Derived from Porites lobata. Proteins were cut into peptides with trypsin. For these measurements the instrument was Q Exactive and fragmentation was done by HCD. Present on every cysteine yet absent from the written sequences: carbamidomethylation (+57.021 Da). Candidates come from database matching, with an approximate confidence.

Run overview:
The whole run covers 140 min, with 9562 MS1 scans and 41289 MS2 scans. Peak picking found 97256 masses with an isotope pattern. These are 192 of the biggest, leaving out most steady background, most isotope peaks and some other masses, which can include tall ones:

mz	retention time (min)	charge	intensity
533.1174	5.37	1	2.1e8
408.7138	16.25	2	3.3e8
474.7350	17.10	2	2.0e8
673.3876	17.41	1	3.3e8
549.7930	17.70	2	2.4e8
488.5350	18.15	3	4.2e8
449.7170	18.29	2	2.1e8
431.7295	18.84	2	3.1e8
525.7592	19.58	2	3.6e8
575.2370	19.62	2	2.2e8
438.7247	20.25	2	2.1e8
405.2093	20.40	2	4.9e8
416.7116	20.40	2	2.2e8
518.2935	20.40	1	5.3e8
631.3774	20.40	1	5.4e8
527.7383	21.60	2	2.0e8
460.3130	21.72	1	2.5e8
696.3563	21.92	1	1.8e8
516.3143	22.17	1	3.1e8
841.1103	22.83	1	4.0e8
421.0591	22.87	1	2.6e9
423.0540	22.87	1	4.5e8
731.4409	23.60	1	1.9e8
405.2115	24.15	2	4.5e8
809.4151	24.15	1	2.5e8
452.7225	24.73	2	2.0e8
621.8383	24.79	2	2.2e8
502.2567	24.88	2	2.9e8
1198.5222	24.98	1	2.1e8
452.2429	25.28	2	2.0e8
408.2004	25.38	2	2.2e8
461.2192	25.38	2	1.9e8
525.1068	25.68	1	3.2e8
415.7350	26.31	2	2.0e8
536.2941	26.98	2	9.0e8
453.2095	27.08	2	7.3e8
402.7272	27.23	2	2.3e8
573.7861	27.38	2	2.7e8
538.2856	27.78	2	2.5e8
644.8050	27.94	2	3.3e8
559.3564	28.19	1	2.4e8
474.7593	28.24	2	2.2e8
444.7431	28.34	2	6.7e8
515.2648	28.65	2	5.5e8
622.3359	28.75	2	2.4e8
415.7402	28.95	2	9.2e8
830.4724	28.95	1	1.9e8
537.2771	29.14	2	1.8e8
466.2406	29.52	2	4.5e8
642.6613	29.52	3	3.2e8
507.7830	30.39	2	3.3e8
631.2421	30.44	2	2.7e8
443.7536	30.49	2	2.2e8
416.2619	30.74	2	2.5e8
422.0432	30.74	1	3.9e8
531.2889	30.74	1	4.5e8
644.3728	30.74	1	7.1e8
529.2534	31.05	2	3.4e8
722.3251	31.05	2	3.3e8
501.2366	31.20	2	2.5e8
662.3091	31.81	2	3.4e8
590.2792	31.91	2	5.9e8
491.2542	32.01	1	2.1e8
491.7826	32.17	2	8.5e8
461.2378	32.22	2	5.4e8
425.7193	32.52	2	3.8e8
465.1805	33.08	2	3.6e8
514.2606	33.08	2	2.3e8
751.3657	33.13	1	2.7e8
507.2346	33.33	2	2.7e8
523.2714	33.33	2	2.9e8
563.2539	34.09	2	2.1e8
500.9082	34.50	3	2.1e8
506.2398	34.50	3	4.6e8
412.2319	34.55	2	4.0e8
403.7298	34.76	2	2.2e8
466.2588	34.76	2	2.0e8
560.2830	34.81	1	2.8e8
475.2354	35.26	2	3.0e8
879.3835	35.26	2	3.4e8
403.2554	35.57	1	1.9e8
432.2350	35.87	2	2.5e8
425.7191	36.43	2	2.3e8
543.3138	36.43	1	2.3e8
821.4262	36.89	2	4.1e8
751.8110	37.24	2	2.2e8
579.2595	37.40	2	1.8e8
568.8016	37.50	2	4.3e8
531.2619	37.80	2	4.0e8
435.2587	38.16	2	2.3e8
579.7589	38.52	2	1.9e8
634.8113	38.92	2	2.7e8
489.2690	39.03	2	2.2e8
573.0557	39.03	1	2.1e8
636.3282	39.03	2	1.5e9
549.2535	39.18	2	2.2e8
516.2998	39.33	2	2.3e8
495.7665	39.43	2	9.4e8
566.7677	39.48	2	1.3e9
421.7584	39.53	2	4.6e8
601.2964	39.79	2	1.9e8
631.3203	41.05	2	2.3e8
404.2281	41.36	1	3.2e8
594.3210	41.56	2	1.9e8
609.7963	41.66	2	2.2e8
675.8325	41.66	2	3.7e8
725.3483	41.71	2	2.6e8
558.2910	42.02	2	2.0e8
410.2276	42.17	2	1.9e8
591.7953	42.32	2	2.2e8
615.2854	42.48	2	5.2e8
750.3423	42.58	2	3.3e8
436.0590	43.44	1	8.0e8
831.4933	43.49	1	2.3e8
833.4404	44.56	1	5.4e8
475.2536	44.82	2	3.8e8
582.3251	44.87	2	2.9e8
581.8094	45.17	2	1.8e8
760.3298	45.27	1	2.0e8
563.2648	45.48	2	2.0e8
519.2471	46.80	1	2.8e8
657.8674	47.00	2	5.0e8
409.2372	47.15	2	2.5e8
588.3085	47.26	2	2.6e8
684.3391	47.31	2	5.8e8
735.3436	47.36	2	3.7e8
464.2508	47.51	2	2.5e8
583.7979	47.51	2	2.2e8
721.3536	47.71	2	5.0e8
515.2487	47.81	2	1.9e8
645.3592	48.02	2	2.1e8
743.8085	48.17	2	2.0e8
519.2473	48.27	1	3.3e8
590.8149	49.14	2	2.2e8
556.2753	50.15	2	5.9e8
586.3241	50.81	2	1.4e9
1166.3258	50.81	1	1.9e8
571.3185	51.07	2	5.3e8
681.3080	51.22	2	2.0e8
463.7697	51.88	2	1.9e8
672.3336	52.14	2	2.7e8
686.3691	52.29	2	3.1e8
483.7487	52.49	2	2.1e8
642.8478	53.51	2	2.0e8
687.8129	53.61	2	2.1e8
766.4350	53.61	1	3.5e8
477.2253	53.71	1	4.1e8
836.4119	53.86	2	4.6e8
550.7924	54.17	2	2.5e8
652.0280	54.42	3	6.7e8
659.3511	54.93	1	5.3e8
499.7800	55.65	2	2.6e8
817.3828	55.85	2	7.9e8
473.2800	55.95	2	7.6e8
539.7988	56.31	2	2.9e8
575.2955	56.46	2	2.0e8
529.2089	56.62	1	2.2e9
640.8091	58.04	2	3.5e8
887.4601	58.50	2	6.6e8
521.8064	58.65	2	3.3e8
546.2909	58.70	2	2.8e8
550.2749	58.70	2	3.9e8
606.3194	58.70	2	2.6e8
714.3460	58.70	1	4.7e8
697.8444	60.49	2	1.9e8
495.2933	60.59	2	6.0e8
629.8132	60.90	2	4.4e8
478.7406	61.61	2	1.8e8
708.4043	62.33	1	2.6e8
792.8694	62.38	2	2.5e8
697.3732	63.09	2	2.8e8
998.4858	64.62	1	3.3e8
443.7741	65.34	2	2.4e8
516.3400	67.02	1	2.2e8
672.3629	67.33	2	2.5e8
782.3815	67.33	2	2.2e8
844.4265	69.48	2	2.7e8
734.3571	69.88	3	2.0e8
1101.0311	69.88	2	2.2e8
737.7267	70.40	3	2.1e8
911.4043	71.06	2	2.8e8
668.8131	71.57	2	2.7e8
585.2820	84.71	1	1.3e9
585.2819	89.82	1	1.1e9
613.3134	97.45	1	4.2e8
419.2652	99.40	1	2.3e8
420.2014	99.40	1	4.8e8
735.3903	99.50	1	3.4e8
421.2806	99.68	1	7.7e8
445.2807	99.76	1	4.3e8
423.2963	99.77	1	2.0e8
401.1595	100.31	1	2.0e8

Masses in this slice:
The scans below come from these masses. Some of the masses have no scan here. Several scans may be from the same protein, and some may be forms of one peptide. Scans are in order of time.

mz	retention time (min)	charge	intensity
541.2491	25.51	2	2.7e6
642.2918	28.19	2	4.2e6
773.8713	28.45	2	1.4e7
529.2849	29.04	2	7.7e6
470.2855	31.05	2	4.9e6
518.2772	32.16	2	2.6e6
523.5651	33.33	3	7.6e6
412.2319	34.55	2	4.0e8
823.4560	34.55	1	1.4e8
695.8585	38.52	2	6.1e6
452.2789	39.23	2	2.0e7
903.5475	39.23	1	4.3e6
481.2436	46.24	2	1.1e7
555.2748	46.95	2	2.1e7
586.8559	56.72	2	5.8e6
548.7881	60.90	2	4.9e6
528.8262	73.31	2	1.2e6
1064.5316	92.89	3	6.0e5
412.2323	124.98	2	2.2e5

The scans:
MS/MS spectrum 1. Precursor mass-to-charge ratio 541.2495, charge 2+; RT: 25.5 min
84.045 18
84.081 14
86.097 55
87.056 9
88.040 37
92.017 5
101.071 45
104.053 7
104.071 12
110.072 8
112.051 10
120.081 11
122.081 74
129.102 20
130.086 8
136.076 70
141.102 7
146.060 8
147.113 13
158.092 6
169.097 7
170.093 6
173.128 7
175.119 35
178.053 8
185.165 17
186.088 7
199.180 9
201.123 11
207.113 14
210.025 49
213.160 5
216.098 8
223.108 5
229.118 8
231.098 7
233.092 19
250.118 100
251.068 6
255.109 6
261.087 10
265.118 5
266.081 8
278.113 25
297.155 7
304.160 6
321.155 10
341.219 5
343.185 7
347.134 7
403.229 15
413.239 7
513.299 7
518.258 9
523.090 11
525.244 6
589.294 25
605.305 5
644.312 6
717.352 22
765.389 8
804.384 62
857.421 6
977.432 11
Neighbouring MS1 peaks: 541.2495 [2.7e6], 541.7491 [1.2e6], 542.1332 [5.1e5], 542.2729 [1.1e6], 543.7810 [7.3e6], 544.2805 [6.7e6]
Match: NYSQADVER - 0.99
Labelled peaks: 175.119 -> y1 | 304.160 -> y2 | 403.229 -> y3 | 518.258 -> y4 | 589.294 -> y5 | 717.352 -> y6 | 804.384 -> y7 | 278.113 -> b2 | 158.092 -> y1-NH3 | 261.087 -> b2-NH3 | 347.134 -> b3-H2O | 87.056 -> a1 | 250.118 -> a2 | 84.045 -> immonium E-H2O | 88.040 -> immonium D | 101.071 -> immonium Q | 136.076 -> immonium Y

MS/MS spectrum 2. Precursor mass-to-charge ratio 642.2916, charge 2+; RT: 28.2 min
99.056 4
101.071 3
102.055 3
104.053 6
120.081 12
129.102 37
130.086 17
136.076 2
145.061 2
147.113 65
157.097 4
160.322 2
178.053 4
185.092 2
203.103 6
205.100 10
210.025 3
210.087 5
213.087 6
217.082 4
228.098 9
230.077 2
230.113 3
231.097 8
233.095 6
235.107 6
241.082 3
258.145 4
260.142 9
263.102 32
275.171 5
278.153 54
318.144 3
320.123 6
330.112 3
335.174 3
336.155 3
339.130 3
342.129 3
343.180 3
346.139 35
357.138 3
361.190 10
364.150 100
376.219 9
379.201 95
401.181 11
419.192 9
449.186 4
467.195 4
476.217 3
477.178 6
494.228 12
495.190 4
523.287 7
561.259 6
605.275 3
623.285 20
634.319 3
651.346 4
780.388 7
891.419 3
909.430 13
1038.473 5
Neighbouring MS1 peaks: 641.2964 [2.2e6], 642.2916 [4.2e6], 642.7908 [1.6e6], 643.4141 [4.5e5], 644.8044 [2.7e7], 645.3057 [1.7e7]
Match: GSTEEEQFTQK - 0.99
Labelled peaks: 147.113 -> y1 | 275.171 -> y2 | 376.219 -> y3 | 523.287 -> y4 | 651.346 -> y5 | 780.388 -> y6 | 909.430 -> y7 | 1038.473 -> y8 | 145.061 -> b2 | 129.102 -> y1-H2O | 130.086 -> y1-NH3 | 258.145 -> y2-NH3 | 634.319 -> y5-NH3 | 891.419 -> y7-H2O | 561.259 -> y9-H2O(2+) | 228.098 -> b3-H2O | 357.138 -> b4-H2O | 101.071 -> immonium Q | 102.055 -> immonium E | 120.081 -> immonium F

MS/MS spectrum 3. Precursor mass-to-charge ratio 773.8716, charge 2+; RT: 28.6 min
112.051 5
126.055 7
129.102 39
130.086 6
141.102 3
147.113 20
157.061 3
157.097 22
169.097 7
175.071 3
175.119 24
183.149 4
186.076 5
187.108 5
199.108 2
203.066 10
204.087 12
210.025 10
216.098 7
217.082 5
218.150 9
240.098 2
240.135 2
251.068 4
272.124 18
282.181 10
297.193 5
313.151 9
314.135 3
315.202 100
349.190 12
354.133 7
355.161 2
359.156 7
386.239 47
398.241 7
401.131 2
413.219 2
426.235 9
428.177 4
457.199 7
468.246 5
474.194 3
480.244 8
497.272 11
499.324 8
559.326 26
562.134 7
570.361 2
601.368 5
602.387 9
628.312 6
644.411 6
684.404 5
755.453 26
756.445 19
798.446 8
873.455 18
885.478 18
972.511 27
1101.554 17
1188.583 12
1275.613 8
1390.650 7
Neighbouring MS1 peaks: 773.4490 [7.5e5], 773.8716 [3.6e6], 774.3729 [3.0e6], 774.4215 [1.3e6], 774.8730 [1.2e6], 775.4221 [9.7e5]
Match: no reliable match

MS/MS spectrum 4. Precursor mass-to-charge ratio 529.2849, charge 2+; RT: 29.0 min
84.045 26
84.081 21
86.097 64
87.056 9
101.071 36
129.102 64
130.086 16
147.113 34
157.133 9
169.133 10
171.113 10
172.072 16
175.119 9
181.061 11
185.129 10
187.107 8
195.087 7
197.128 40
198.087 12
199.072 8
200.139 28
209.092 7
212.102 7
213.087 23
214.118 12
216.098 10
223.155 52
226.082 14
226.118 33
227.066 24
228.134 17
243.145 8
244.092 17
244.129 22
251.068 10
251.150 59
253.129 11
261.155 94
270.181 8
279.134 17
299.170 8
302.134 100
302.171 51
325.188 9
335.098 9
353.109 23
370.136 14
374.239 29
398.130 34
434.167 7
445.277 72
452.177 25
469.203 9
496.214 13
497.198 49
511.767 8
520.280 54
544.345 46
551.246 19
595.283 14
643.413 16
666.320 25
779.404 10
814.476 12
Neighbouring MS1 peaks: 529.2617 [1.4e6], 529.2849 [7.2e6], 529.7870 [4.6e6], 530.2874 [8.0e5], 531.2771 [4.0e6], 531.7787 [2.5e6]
Match: QDGNVVAINK - 0.99
Labelled peaks: 147.113 -> y1 | 261.155 -> y2 | 374.239 -> y3 | 445.277 -> y4 | 544.345 -> y5 | 643.413 -> y6 | 814.476 -> y8 | 244.092 -> b2 | 129.102 -> y1-H2O | 130.086 -> y1-NH3 | 243.145 -> y2-H2O | 244.129 -> y2-NH3 | 226.082 -> b2-H2O | 227.066 -> b2-NH3 | 398.130 -> b4-NH3 | 496.214 -> b5-H2O | 497.198 -> b5-NH3 | 595.283 -> b6-H2O | 666.320 -> b7-H2O | 779.404 -> b8-H2O | 101.071 -> a1 | 216.098 -> a2 | 520.280 -> parent-H2O(2+) | 157.133 -> int AI-CO | 171.113 -> int VA | 172.072 -> int GN | 185.129 -> int AI | 200.139 -> int IN-CO | 214.118 -> int NV | 228.134 -> int IN | 270.181 -> int VVA | 299.170 -> int AIN | 84.045 -> immonium Q-NH3 | 84.081 -> immonium K-NH3 | 86.097 -> immonium L/I | 87.056 -> immonium N

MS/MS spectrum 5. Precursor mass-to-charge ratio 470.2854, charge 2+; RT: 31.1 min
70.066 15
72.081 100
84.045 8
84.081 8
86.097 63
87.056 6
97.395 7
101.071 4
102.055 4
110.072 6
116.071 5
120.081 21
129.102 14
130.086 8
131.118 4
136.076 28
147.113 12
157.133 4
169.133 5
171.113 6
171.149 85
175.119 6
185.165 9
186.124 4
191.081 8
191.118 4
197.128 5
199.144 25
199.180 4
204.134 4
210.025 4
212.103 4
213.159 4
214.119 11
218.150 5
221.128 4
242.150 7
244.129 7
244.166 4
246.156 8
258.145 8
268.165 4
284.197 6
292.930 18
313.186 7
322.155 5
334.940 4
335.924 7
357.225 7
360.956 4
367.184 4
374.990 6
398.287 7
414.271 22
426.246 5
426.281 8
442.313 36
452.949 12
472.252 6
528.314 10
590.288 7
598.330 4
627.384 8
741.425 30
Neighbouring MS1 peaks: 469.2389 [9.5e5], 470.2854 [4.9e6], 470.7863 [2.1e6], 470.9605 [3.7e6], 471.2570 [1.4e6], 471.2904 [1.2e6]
Match: VVNVNPVAK - 0.90
Labelled peaks: 147.113 -> y1 | 218.150 -> y2 | 414.271 -> y4 | 528.314 -> y5 | 627.384 -> y6 | 741.425 -> y7 | 199.144 -> b2 | 313.186 -> b3 | 129.102 -> y1-H2O | 130.086 -> y1-NH3 | 171.149 -> a2 | 169.133 -> int PV-CO | 171.113 -> int VA | 186.124 -> int VN-CO | 197.128 -> int PV | 212.103 -> int NP | 214.119 -> int VN | 268.165 -> int PVA | 70.066 -> immonium P | 72.081 -> immonium V | 84.081 -> immonium K-NH3 | 87.056 -> immonium N

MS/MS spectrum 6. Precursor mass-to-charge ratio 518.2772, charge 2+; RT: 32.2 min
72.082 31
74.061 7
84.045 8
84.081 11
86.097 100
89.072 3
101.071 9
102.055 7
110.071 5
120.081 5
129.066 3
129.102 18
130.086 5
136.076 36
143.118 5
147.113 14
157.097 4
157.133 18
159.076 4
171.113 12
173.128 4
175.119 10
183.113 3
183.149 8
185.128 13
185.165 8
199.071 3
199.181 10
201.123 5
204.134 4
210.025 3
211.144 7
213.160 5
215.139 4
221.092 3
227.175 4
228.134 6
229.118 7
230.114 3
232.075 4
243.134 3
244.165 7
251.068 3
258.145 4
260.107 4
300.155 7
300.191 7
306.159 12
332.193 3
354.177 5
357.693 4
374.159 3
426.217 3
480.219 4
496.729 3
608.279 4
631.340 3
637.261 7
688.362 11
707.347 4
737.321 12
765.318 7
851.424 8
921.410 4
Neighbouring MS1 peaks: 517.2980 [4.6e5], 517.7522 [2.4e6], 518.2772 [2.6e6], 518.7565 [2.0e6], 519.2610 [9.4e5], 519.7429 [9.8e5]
Match: LAYGAEVQGK - 0.99
Labelled peaks: 147.113 -> y1 | 204.134 -> y2 | 332.193 -> y3 | 631.340 -> y6 | 688.362 -> y7 | 851.424 -> y8 | 426.217 -> y8(2+) | 185.128 -> b2 | 129.102 -> y1-H2O | 130.086 -> y1-NH3 | 157.133 -> a2 | 129.066 -> int GA | 201.123 -> int EV-CO | 221.092 -> int YG | 228.134 -> int VQ | 229.118 -> int EV | 300.155 -> int AEV | 72.082 -> immonium V | 84.045 -> immonium E-H2O | 84.081 -> immonium K-NH3 | 86.097 -> immonium L/I | 101.071 -> immonium Q | 102.055 -> immonium E | 136.076 -> immonium Y

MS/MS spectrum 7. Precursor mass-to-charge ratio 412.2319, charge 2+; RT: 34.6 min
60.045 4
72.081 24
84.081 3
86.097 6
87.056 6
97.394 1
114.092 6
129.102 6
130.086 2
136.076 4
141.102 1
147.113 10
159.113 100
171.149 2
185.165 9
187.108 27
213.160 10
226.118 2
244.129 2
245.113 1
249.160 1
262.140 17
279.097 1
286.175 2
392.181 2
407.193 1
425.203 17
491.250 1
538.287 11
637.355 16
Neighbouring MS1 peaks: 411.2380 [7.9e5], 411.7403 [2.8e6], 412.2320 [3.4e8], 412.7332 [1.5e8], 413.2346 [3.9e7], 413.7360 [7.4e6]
Match: SVVLYDK - 0.98
Labelled peaks: 147.113 -> y1 | 262.140 -> y2 | 425.203 -> y3 | 538.287 -> y4 | 637.355 -> y5 | 187.108 -> b2 | 286.175 -> b3 | 129.102 -> y1-H2O | 130.086 -> y1-NH3 | 244.129 -> y2-H2O | 245.113 -> y2-NH3 | 407.193 -> y3-H2O | 60.045 -> a1 | 159.113 -> a2 | 185.165 -> int VL-CO | 213.160 -> int VL | 279.097 -> int YD | 392.181 -> int LYD | 491.250 -> int VLYD | 72.081 -> immonium V | 84.081 -> immonium K-NH3 | 86.097 -> immonium L/I | 136.076 -> immonium Y

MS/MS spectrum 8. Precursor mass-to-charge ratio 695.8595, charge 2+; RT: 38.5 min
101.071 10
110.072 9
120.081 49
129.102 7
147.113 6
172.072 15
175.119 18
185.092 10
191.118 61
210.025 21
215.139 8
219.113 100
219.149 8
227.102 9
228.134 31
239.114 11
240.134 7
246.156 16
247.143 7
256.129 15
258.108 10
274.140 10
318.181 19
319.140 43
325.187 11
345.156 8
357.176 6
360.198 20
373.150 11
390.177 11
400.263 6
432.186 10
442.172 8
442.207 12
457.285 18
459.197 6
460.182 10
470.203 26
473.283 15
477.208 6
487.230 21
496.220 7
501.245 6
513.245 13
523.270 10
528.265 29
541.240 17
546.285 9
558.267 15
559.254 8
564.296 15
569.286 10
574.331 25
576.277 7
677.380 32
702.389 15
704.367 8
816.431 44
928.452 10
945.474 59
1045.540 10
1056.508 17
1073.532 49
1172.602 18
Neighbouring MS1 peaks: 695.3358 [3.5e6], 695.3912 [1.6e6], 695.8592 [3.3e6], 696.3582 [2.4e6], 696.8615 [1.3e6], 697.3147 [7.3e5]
Match: AFVQENQTLNAR - 0.99
Labelled peaks: 175.119 -> y1 | 246.156 -> y2 | 360.198 -> y3 | 473.283 -> y4 | 574.331 -> y5 | 702.389 -> y6 | 816.431 -> y7 | 945.474 -> y8 | 1073.532 -> y9 | 1172.602 -> y10 | 219.113 -> b2 | 318.181 -> b3 | 928.452 -> y8-NH3 | 1056.508 -> y9-NH3 | 528.265 -> y9-H2O(2+) | 191.118 -> a2 | 215.139 -> int TL | 219.149 -> int FV-CO | 228.134 -> int VQ | 247.143 -> int FV | 258.108 -> int QE | 357.176 -> int VQE | 101.071 -> immonium Q | 120.081 -> immonium F

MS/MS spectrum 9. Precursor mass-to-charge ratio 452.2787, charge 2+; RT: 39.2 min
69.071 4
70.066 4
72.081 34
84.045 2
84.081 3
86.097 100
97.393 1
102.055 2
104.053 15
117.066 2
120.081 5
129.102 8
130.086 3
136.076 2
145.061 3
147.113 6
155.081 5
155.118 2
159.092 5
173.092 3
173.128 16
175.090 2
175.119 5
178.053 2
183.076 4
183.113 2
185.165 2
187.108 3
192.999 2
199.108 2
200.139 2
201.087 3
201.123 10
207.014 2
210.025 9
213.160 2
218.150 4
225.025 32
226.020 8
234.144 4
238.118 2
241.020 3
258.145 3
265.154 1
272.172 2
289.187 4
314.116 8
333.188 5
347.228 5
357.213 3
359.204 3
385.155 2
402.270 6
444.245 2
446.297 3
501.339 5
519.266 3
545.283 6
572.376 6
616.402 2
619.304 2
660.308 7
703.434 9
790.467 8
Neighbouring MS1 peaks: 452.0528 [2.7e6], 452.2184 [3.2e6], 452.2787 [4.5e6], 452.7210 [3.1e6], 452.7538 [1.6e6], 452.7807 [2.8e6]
Match: ISSGIVLSK - 0.99
Labelled peaks: 147.113 -> y1 | 234.144 -> y2 | 347.228 -> y3 | 446.297 -> y4 | 616.402 -> y6 | 703.434 -> y7 | 790.467 -> y8 | 201.123 -> b2 | 129.102 -> y1-H2O | 130.086 -> y1-NH3 | 183.113 -> b2-H2O | 173.128 -> a2 | 117.066 -> int SG-CO | 145.061 -> int SG | 185.165 -> int IV-CO | 213.160 -> int IV | 258.145 -> int SGI | 357.213 -> int SGIV | 72.081 -> immonium V | 84.081 -> immonium K-NH3 | 86.097 -> immonium L/I

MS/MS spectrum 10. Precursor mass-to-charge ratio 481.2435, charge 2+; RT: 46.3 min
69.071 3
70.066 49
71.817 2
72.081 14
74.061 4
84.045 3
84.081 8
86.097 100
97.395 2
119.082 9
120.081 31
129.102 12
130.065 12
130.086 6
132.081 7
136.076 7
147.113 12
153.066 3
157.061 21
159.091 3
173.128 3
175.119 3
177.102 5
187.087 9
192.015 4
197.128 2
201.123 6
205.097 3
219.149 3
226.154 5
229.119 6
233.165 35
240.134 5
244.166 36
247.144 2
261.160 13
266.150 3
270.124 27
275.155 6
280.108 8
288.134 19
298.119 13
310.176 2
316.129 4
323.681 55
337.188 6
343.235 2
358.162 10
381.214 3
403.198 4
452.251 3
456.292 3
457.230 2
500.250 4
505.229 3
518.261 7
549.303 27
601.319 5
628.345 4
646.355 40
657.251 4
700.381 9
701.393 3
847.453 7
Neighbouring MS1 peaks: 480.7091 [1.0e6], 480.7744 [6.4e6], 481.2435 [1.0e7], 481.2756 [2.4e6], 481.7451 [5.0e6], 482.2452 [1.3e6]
Match: unidentified

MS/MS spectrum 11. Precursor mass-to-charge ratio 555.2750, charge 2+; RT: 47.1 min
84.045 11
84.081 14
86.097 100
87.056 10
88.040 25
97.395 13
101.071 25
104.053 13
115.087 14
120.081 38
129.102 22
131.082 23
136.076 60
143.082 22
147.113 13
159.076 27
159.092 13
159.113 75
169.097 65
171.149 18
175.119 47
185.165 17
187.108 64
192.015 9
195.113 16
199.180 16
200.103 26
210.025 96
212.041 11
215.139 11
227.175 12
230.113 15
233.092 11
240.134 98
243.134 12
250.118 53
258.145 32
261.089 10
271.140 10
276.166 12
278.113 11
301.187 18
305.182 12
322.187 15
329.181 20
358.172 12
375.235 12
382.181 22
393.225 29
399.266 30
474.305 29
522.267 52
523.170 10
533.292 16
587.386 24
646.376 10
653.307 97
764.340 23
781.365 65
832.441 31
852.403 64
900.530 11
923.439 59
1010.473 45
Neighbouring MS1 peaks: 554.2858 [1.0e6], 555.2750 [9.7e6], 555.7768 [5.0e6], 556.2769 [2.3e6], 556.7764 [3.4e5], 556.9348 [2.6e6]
Match: NYDAILDTGK - 0.95
Labelled peaks: 147.113 -> y1 | 305.182 -> y3 | 533.292 -> y5 | 646.376 -> y6 | 832.441 -> y8 | 278.113 -> b2 | 129.102 -> y1-H2O | 187.108 -> y2-NH3 | 258.145 -> y5-H2O(2+) | 261.089 -> b2-NH3 | 87.056 -> a1 | 250.118 -> a2 | 84.081 -> immonium K-NH3 | 86.097 -> immonium L/I | 88.040 -> immonium D | 136.076 -> immonium Y

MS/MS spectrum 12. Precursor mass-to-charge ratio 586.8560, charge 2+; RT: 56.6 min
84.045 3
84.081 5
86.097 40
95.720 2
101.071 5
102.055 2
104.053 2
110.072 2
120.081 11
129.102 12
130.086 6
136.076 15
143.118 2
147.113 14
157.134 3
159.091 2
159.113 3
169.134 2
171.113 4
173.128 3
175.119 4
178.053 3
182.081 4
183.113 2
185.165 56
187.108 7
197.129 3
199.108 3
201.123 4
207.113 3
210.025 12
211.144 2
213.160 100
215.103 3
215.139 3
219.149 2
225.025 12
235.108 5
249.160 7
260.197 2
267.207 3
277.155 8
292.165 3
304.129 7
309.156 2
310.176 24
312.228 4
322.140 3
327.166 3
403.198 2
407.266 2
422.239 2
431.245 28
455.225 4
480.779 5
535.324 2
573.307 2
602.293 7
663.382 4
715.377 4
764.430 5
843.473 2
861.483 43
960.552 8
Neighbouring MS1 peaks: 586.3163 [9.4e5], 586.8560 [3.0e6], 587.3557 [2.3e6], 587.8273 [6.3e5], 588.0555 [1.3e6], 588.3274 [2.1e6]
Match: VLVPTQQFIK - 0.99
Labelled peaks: 147.113 -> y1 | 260.197 -> y2 | 407.266 -> y3 | 535.324 -> y4 | 663.382 -> y5 | 764.430 -> y6 | 861.483 -> y7 | 431.245 -> y7(2+) | 960.552 -> y8 | 480.779 -> y8(2+) | 213.160 -> b2 | 312.228 -> b3 | 129.102 -> y1-H2O | 130.086 -> y1-NH3 | 843.473 -> y7-H2O | 422.239 -> y7-H2O(2+) | 185.165 -> a2 | 169.134 -> int VP-CO | 171.113 -> int PT-CO | 197.129 -> int VP | 199.108 -> int PT | 309.156 -> int PTQ-H2O | 327.166 -> int PTQ | 455.225 -> int PTQQ | 602.293 -> int PTQQF | 715.377 -> int PTQQFI | 84.045 -> immonium Q-NH3 | 84.081 -> immonium K-NH3 | 86.097 -> immonium L/I | 101.071 -> immonium Q | 120.081 -> immonium F

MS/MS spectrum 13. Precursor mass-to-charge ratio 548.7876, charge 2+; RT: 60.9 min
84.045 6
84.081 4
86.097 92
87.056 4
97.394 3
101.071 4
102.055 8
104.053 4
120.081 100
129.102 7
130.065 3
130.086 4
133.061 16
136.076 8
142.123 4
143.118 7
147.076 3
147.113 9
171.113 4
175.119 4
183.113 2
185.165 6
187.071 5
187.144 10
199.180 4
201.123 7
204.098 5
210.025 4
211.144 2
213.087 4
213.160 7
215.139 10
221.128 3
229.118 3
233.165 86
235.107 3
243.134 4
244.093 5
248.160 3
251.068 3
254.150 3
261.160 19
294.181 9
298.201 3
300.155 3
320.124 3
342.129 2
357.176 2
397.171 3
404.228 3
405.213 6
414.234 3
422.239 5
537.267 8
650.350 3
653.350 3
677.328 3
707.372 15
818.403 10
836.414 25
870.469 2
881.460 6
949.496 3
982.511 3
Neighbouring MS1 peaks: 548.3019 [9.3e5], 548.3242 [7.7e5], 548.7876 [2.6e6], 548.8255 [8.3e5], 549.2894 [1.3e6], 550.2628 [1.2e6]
Match: FLEGIDQFK - 0.99
Labelled peaks: 147.113 -> y1 | 294.181 -> y2 | 422.239 -> y3 | 537.267 -> y4 | 650.350 -> y5 | 707.372 -> y6 | 836.414 -> y7 | 949.496 -> y8 | 261.160 -> b2 | 129.102 -> y1-H2O | 130.086 -> y1-NH3 | 404.228 -> y3-H2O | 405.213 -> y3-NH3 | 818.403 -> y7-H2O | 233.165 -> a2 | 143.118 -> int GI-CO | 171.113 -> int GI | 187.071 -> int EG | 201.123 -> int ID-CO | 215.139 -> int LE-CO | 229.118 -> int ID | 243.134 -> int LE | 244.093 -> int DQ | 300.155 -> int LEG | 357.176 -> int IDQ | 84.045 -> immonium E-H2O | 84.081 -> immonium K-NH3 | 86.097 -> immonium L/I | 101.071 -> immonium Q | 102.055 -> immonium E | 120.081 -> immonium F

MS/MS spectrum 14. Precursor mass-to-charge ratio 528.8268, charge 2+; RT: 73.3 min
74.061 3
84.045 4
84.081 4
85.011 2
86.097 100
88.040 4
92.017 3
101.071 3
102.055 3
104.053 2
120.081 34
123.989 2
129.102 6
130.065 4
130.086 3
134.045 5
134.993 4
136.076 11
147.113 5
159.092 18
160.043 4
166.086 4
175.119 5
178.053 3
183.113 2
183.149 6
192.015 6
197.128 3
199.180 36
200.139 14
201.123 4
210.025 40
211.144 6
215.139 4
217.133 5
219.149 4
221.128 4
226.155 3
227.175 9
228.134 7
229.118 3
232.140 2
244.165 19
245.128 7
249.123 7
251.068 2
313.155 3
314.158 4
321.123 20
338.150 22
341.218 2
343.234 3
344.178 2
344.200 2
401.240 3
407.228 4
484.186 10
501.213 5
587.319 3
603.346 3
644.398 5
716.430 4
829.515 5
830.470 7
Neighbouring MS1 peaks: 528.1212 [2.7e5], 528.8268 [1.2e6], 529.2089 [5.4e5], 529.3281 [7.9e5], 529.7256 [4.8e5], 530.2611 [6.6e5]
Match: LLWSTLVPK - 0.99
Labelled peaks: 147.113 -> y1 | 244.165 -> y2 | 343.234 -> y3 | 644.398 -> y6 | 830.470 -> y7 | 227.175 -> b2 | 129.102 -> y1-H2O | 130.086 -> y1-NH3 | 226.155 -> y2-H2O | 407.228 -> y7-NH3(2+) | 199.180 -> a2 | 401.240 -> int STLV | 74.061 -> immonium T | 84.081 -> immonium K-NH3 | 86.097 -> immonium L/I | 159.092 -> immonium W

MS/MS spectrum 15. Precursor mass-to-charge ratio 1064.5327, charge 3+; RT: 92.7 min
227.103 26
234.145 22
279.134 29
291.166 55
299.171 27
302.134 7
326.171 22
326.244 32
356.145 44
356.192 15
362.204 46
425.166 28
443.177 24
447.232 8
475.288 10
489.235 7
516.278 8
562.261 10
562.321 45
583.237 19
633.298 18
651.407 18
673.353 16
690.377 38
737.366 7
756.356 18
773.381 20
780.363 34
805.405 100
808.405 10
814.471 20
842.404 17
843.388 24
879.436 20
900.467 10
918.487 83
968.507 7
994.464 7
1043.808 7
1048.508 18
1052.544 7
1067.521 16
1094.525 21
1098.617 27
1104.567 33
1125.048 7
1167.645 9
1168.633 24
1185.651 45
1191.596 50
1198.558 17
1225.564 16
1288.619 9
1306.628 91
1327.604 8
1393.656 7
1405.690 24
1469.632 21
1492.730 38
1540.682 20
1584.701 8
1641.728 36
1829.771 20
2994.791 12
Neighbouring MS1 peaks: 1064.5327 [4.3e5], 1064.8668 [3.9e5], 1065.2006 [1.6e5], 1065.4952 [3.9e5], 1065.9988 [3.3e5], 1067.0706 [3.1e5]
Match: VLLPDLYGNLSPEESASVDSWIDQSLAGSK isolated at M+1 - 0.99
Labelled peaks: 234.145 -> y2 | 291.166 -> y3 | 362.204 -> y4 | 475.288 -> y5 | 562.321 -> y6 | 690.377 -> y7 | 805.405 -> y8 | 918.487 -> y9 | 1104.567 -> y10 | 1191.596 -> y11 | 1306.628 -> y12 | 1405.690 -> y13 | 1492.730 -> y14 | 326.244 -> b3 | 651.407 -> b6 | 814.471 -> b7 | 1098.617 -> b10 | 1185.651 -> b11 | 673.353 -> y7-NH3 | 1288.619 -> y12-H2O | 773.381 -> y15-H2O(2+) | 994.464 -> y19-H2O(2+) | 1094.525 -> y21-H2O(2+) | 968.507 -> b9-NH3 | 1167.645 -> b11-H2O | 1168.633 -> b11-NH3 | 227.103 -> int PE | 302.134 -> int SVD | 326.171 -> int LPD | 356.145 -> int PEE | 443.177 -> int SPEE | 489.235 -> int PDLY

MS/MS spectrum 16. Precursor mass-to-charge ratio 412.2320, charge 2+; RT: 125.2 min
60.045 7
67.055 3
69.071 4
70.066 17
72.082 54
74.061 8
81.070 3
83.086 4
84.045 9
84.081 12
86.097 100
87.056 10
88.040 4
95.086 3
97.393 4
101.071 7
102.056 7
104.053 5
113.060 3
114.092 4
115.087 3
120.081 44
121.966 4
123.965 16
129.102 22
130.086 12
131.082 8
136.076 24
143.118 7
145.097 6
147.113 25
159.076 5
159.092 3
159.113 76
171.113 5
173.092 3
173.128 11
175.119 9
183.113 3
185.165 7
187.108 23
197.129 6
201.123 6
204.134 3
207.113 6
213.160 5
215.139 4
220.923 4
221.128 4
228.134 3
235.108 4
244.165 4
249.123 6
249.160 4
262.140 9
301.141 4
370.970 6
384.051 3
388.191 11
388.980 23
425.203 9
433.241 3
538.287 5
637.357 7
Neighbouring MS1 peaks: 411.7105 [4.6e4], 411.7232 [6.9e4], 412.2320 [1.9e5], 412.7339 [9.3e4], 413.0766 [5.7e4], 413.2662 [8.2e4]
Same precursor as scan 7, but 91 min later. Recurring here: that scan's b2, y1, y2, y3, y4 and y5.
Match: SVVLYDK - 0.98
Labelled peaks: 147.113 -> y1 | 262.140 -> y2 | 425.203 -> y3 | 538.287 -> y4 | 637.357 -> y5 | 187.108 -> b2 | 129.102 -> y1-H2O | 130.086 -> y1-NH3 | 60.045 -> a1 | 159.113 -> a2 | 185.165 -> int VL-CO | 213.160 -> int VL | 72.082 -> immonium V | 84.081 -> immonium K-NH3 | 86.097 -> immonium L/I | 88.040 -> immonium D | 136.076 -> immonium Y

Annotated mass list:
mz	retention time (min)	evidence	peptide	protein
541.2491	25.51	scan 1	NYSQADVER	isocitrate lyase (A0ABN8NG11)
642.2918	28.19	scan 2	GSTEEEQFTQK	isocitrate lyase (A0ABN8NG11)
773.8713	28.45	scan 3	not assigned	-
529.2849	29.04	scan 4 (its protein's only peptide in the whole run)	QDGNVVAINK	Uncharacterized protein (A0ABN8NMG2) (rests on one peptide)
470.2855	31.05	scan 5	VVNVNPVAK	Ferroptosis suppressor protein 1 (A0ABN8QZ91)
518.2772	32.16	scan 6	LAYGAEVQGK	Ferroptosis suppressor protein 1 (A0ABN8QZ91)
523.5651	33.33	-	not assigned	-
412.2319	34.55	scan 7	SVVLYDK	Beta/gamma crystallin 'Greek key' domain-containing protein (A0ABN8P8K8)
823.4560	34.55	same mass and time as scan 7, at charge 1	SVVLYDK	Beta/gamma crystallin 'Greek key' domain-containing protein (A0ABN8P8K8)
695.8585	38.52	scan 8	AFVQENQTLNAR	GB1/RHD3-type G domain-containing protein (A0ABN8NA82)
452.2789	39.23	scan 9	ISSGIVLSK	Beta/gamma crystallin 'Greek key' domain-containing protein (A0ABN8P8K8)
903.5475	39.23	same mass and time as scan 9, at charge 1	ISSGIVLSK	Beta/gamma crystallin 'Greek key' domain-containing protein (A0ABN8P8K8)
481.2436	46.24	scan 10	not assigned	-
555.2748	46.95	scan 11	NYDAILDTGK	Glycine N-methyltransferase (A0ABN8PFW6)
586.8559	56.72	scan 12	VLVPTQQFIK	isocitrate lyase (A0ABN8NG11)
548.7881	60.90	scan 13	FLEGIDQFK	GB1/RHD3-type G domain-containing protein (A0ABN8NA82)
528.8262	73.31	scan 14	LLWSTLVPK	GB1/RHD3-type G domain-containing protein (A0ABN8NA82)
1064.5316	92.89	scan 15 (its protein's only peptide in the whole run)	VLLPDLYGNLSPEESASVDSWIDQSLAGSK isolated at M+1	Aminoacyl tRNA synthase complex-interacting multifunctional protein 2 (A0ABN8N144) (rests on one peptide)
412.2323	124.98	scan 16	SVVLYDK	Beta/gamma crystallin 'Greek key' domain-containing protein (A0ABN8P8K8)

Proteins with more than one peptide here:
- Scans 1, 2 and 12: 3 peptides of isocitrate lyase (PLOB_00011251, A0ABN8NG11). These scans cover residues 14-22, 185-194 and 408-418 of its 426 residues.
- Scans 5 and 6: 2 peptides of Ferroptosis suppressor protein 1 (PLOB_00011062, A0ABN8QZ91). These scans cover residues 95-103 and 307-316 of its 390 residues.
- Scans 7, 9 and 16: 2 peptides of Beta/gamma crystallin 'Greek key' domain-containing protein (PLOB_00038369, A0ABN8P8K8). These scans cover residues 116-124 and 127-133 of its 175 residues.
- Scans 8, 13 and 14: 3 peptides of GB1/RHD3-type G domain-containing protein (PLOB_00006627, A0ABN8NA82). These scans cover residues 1113-1121, 1123-1131 and 1431-1442 of its 1503 residues.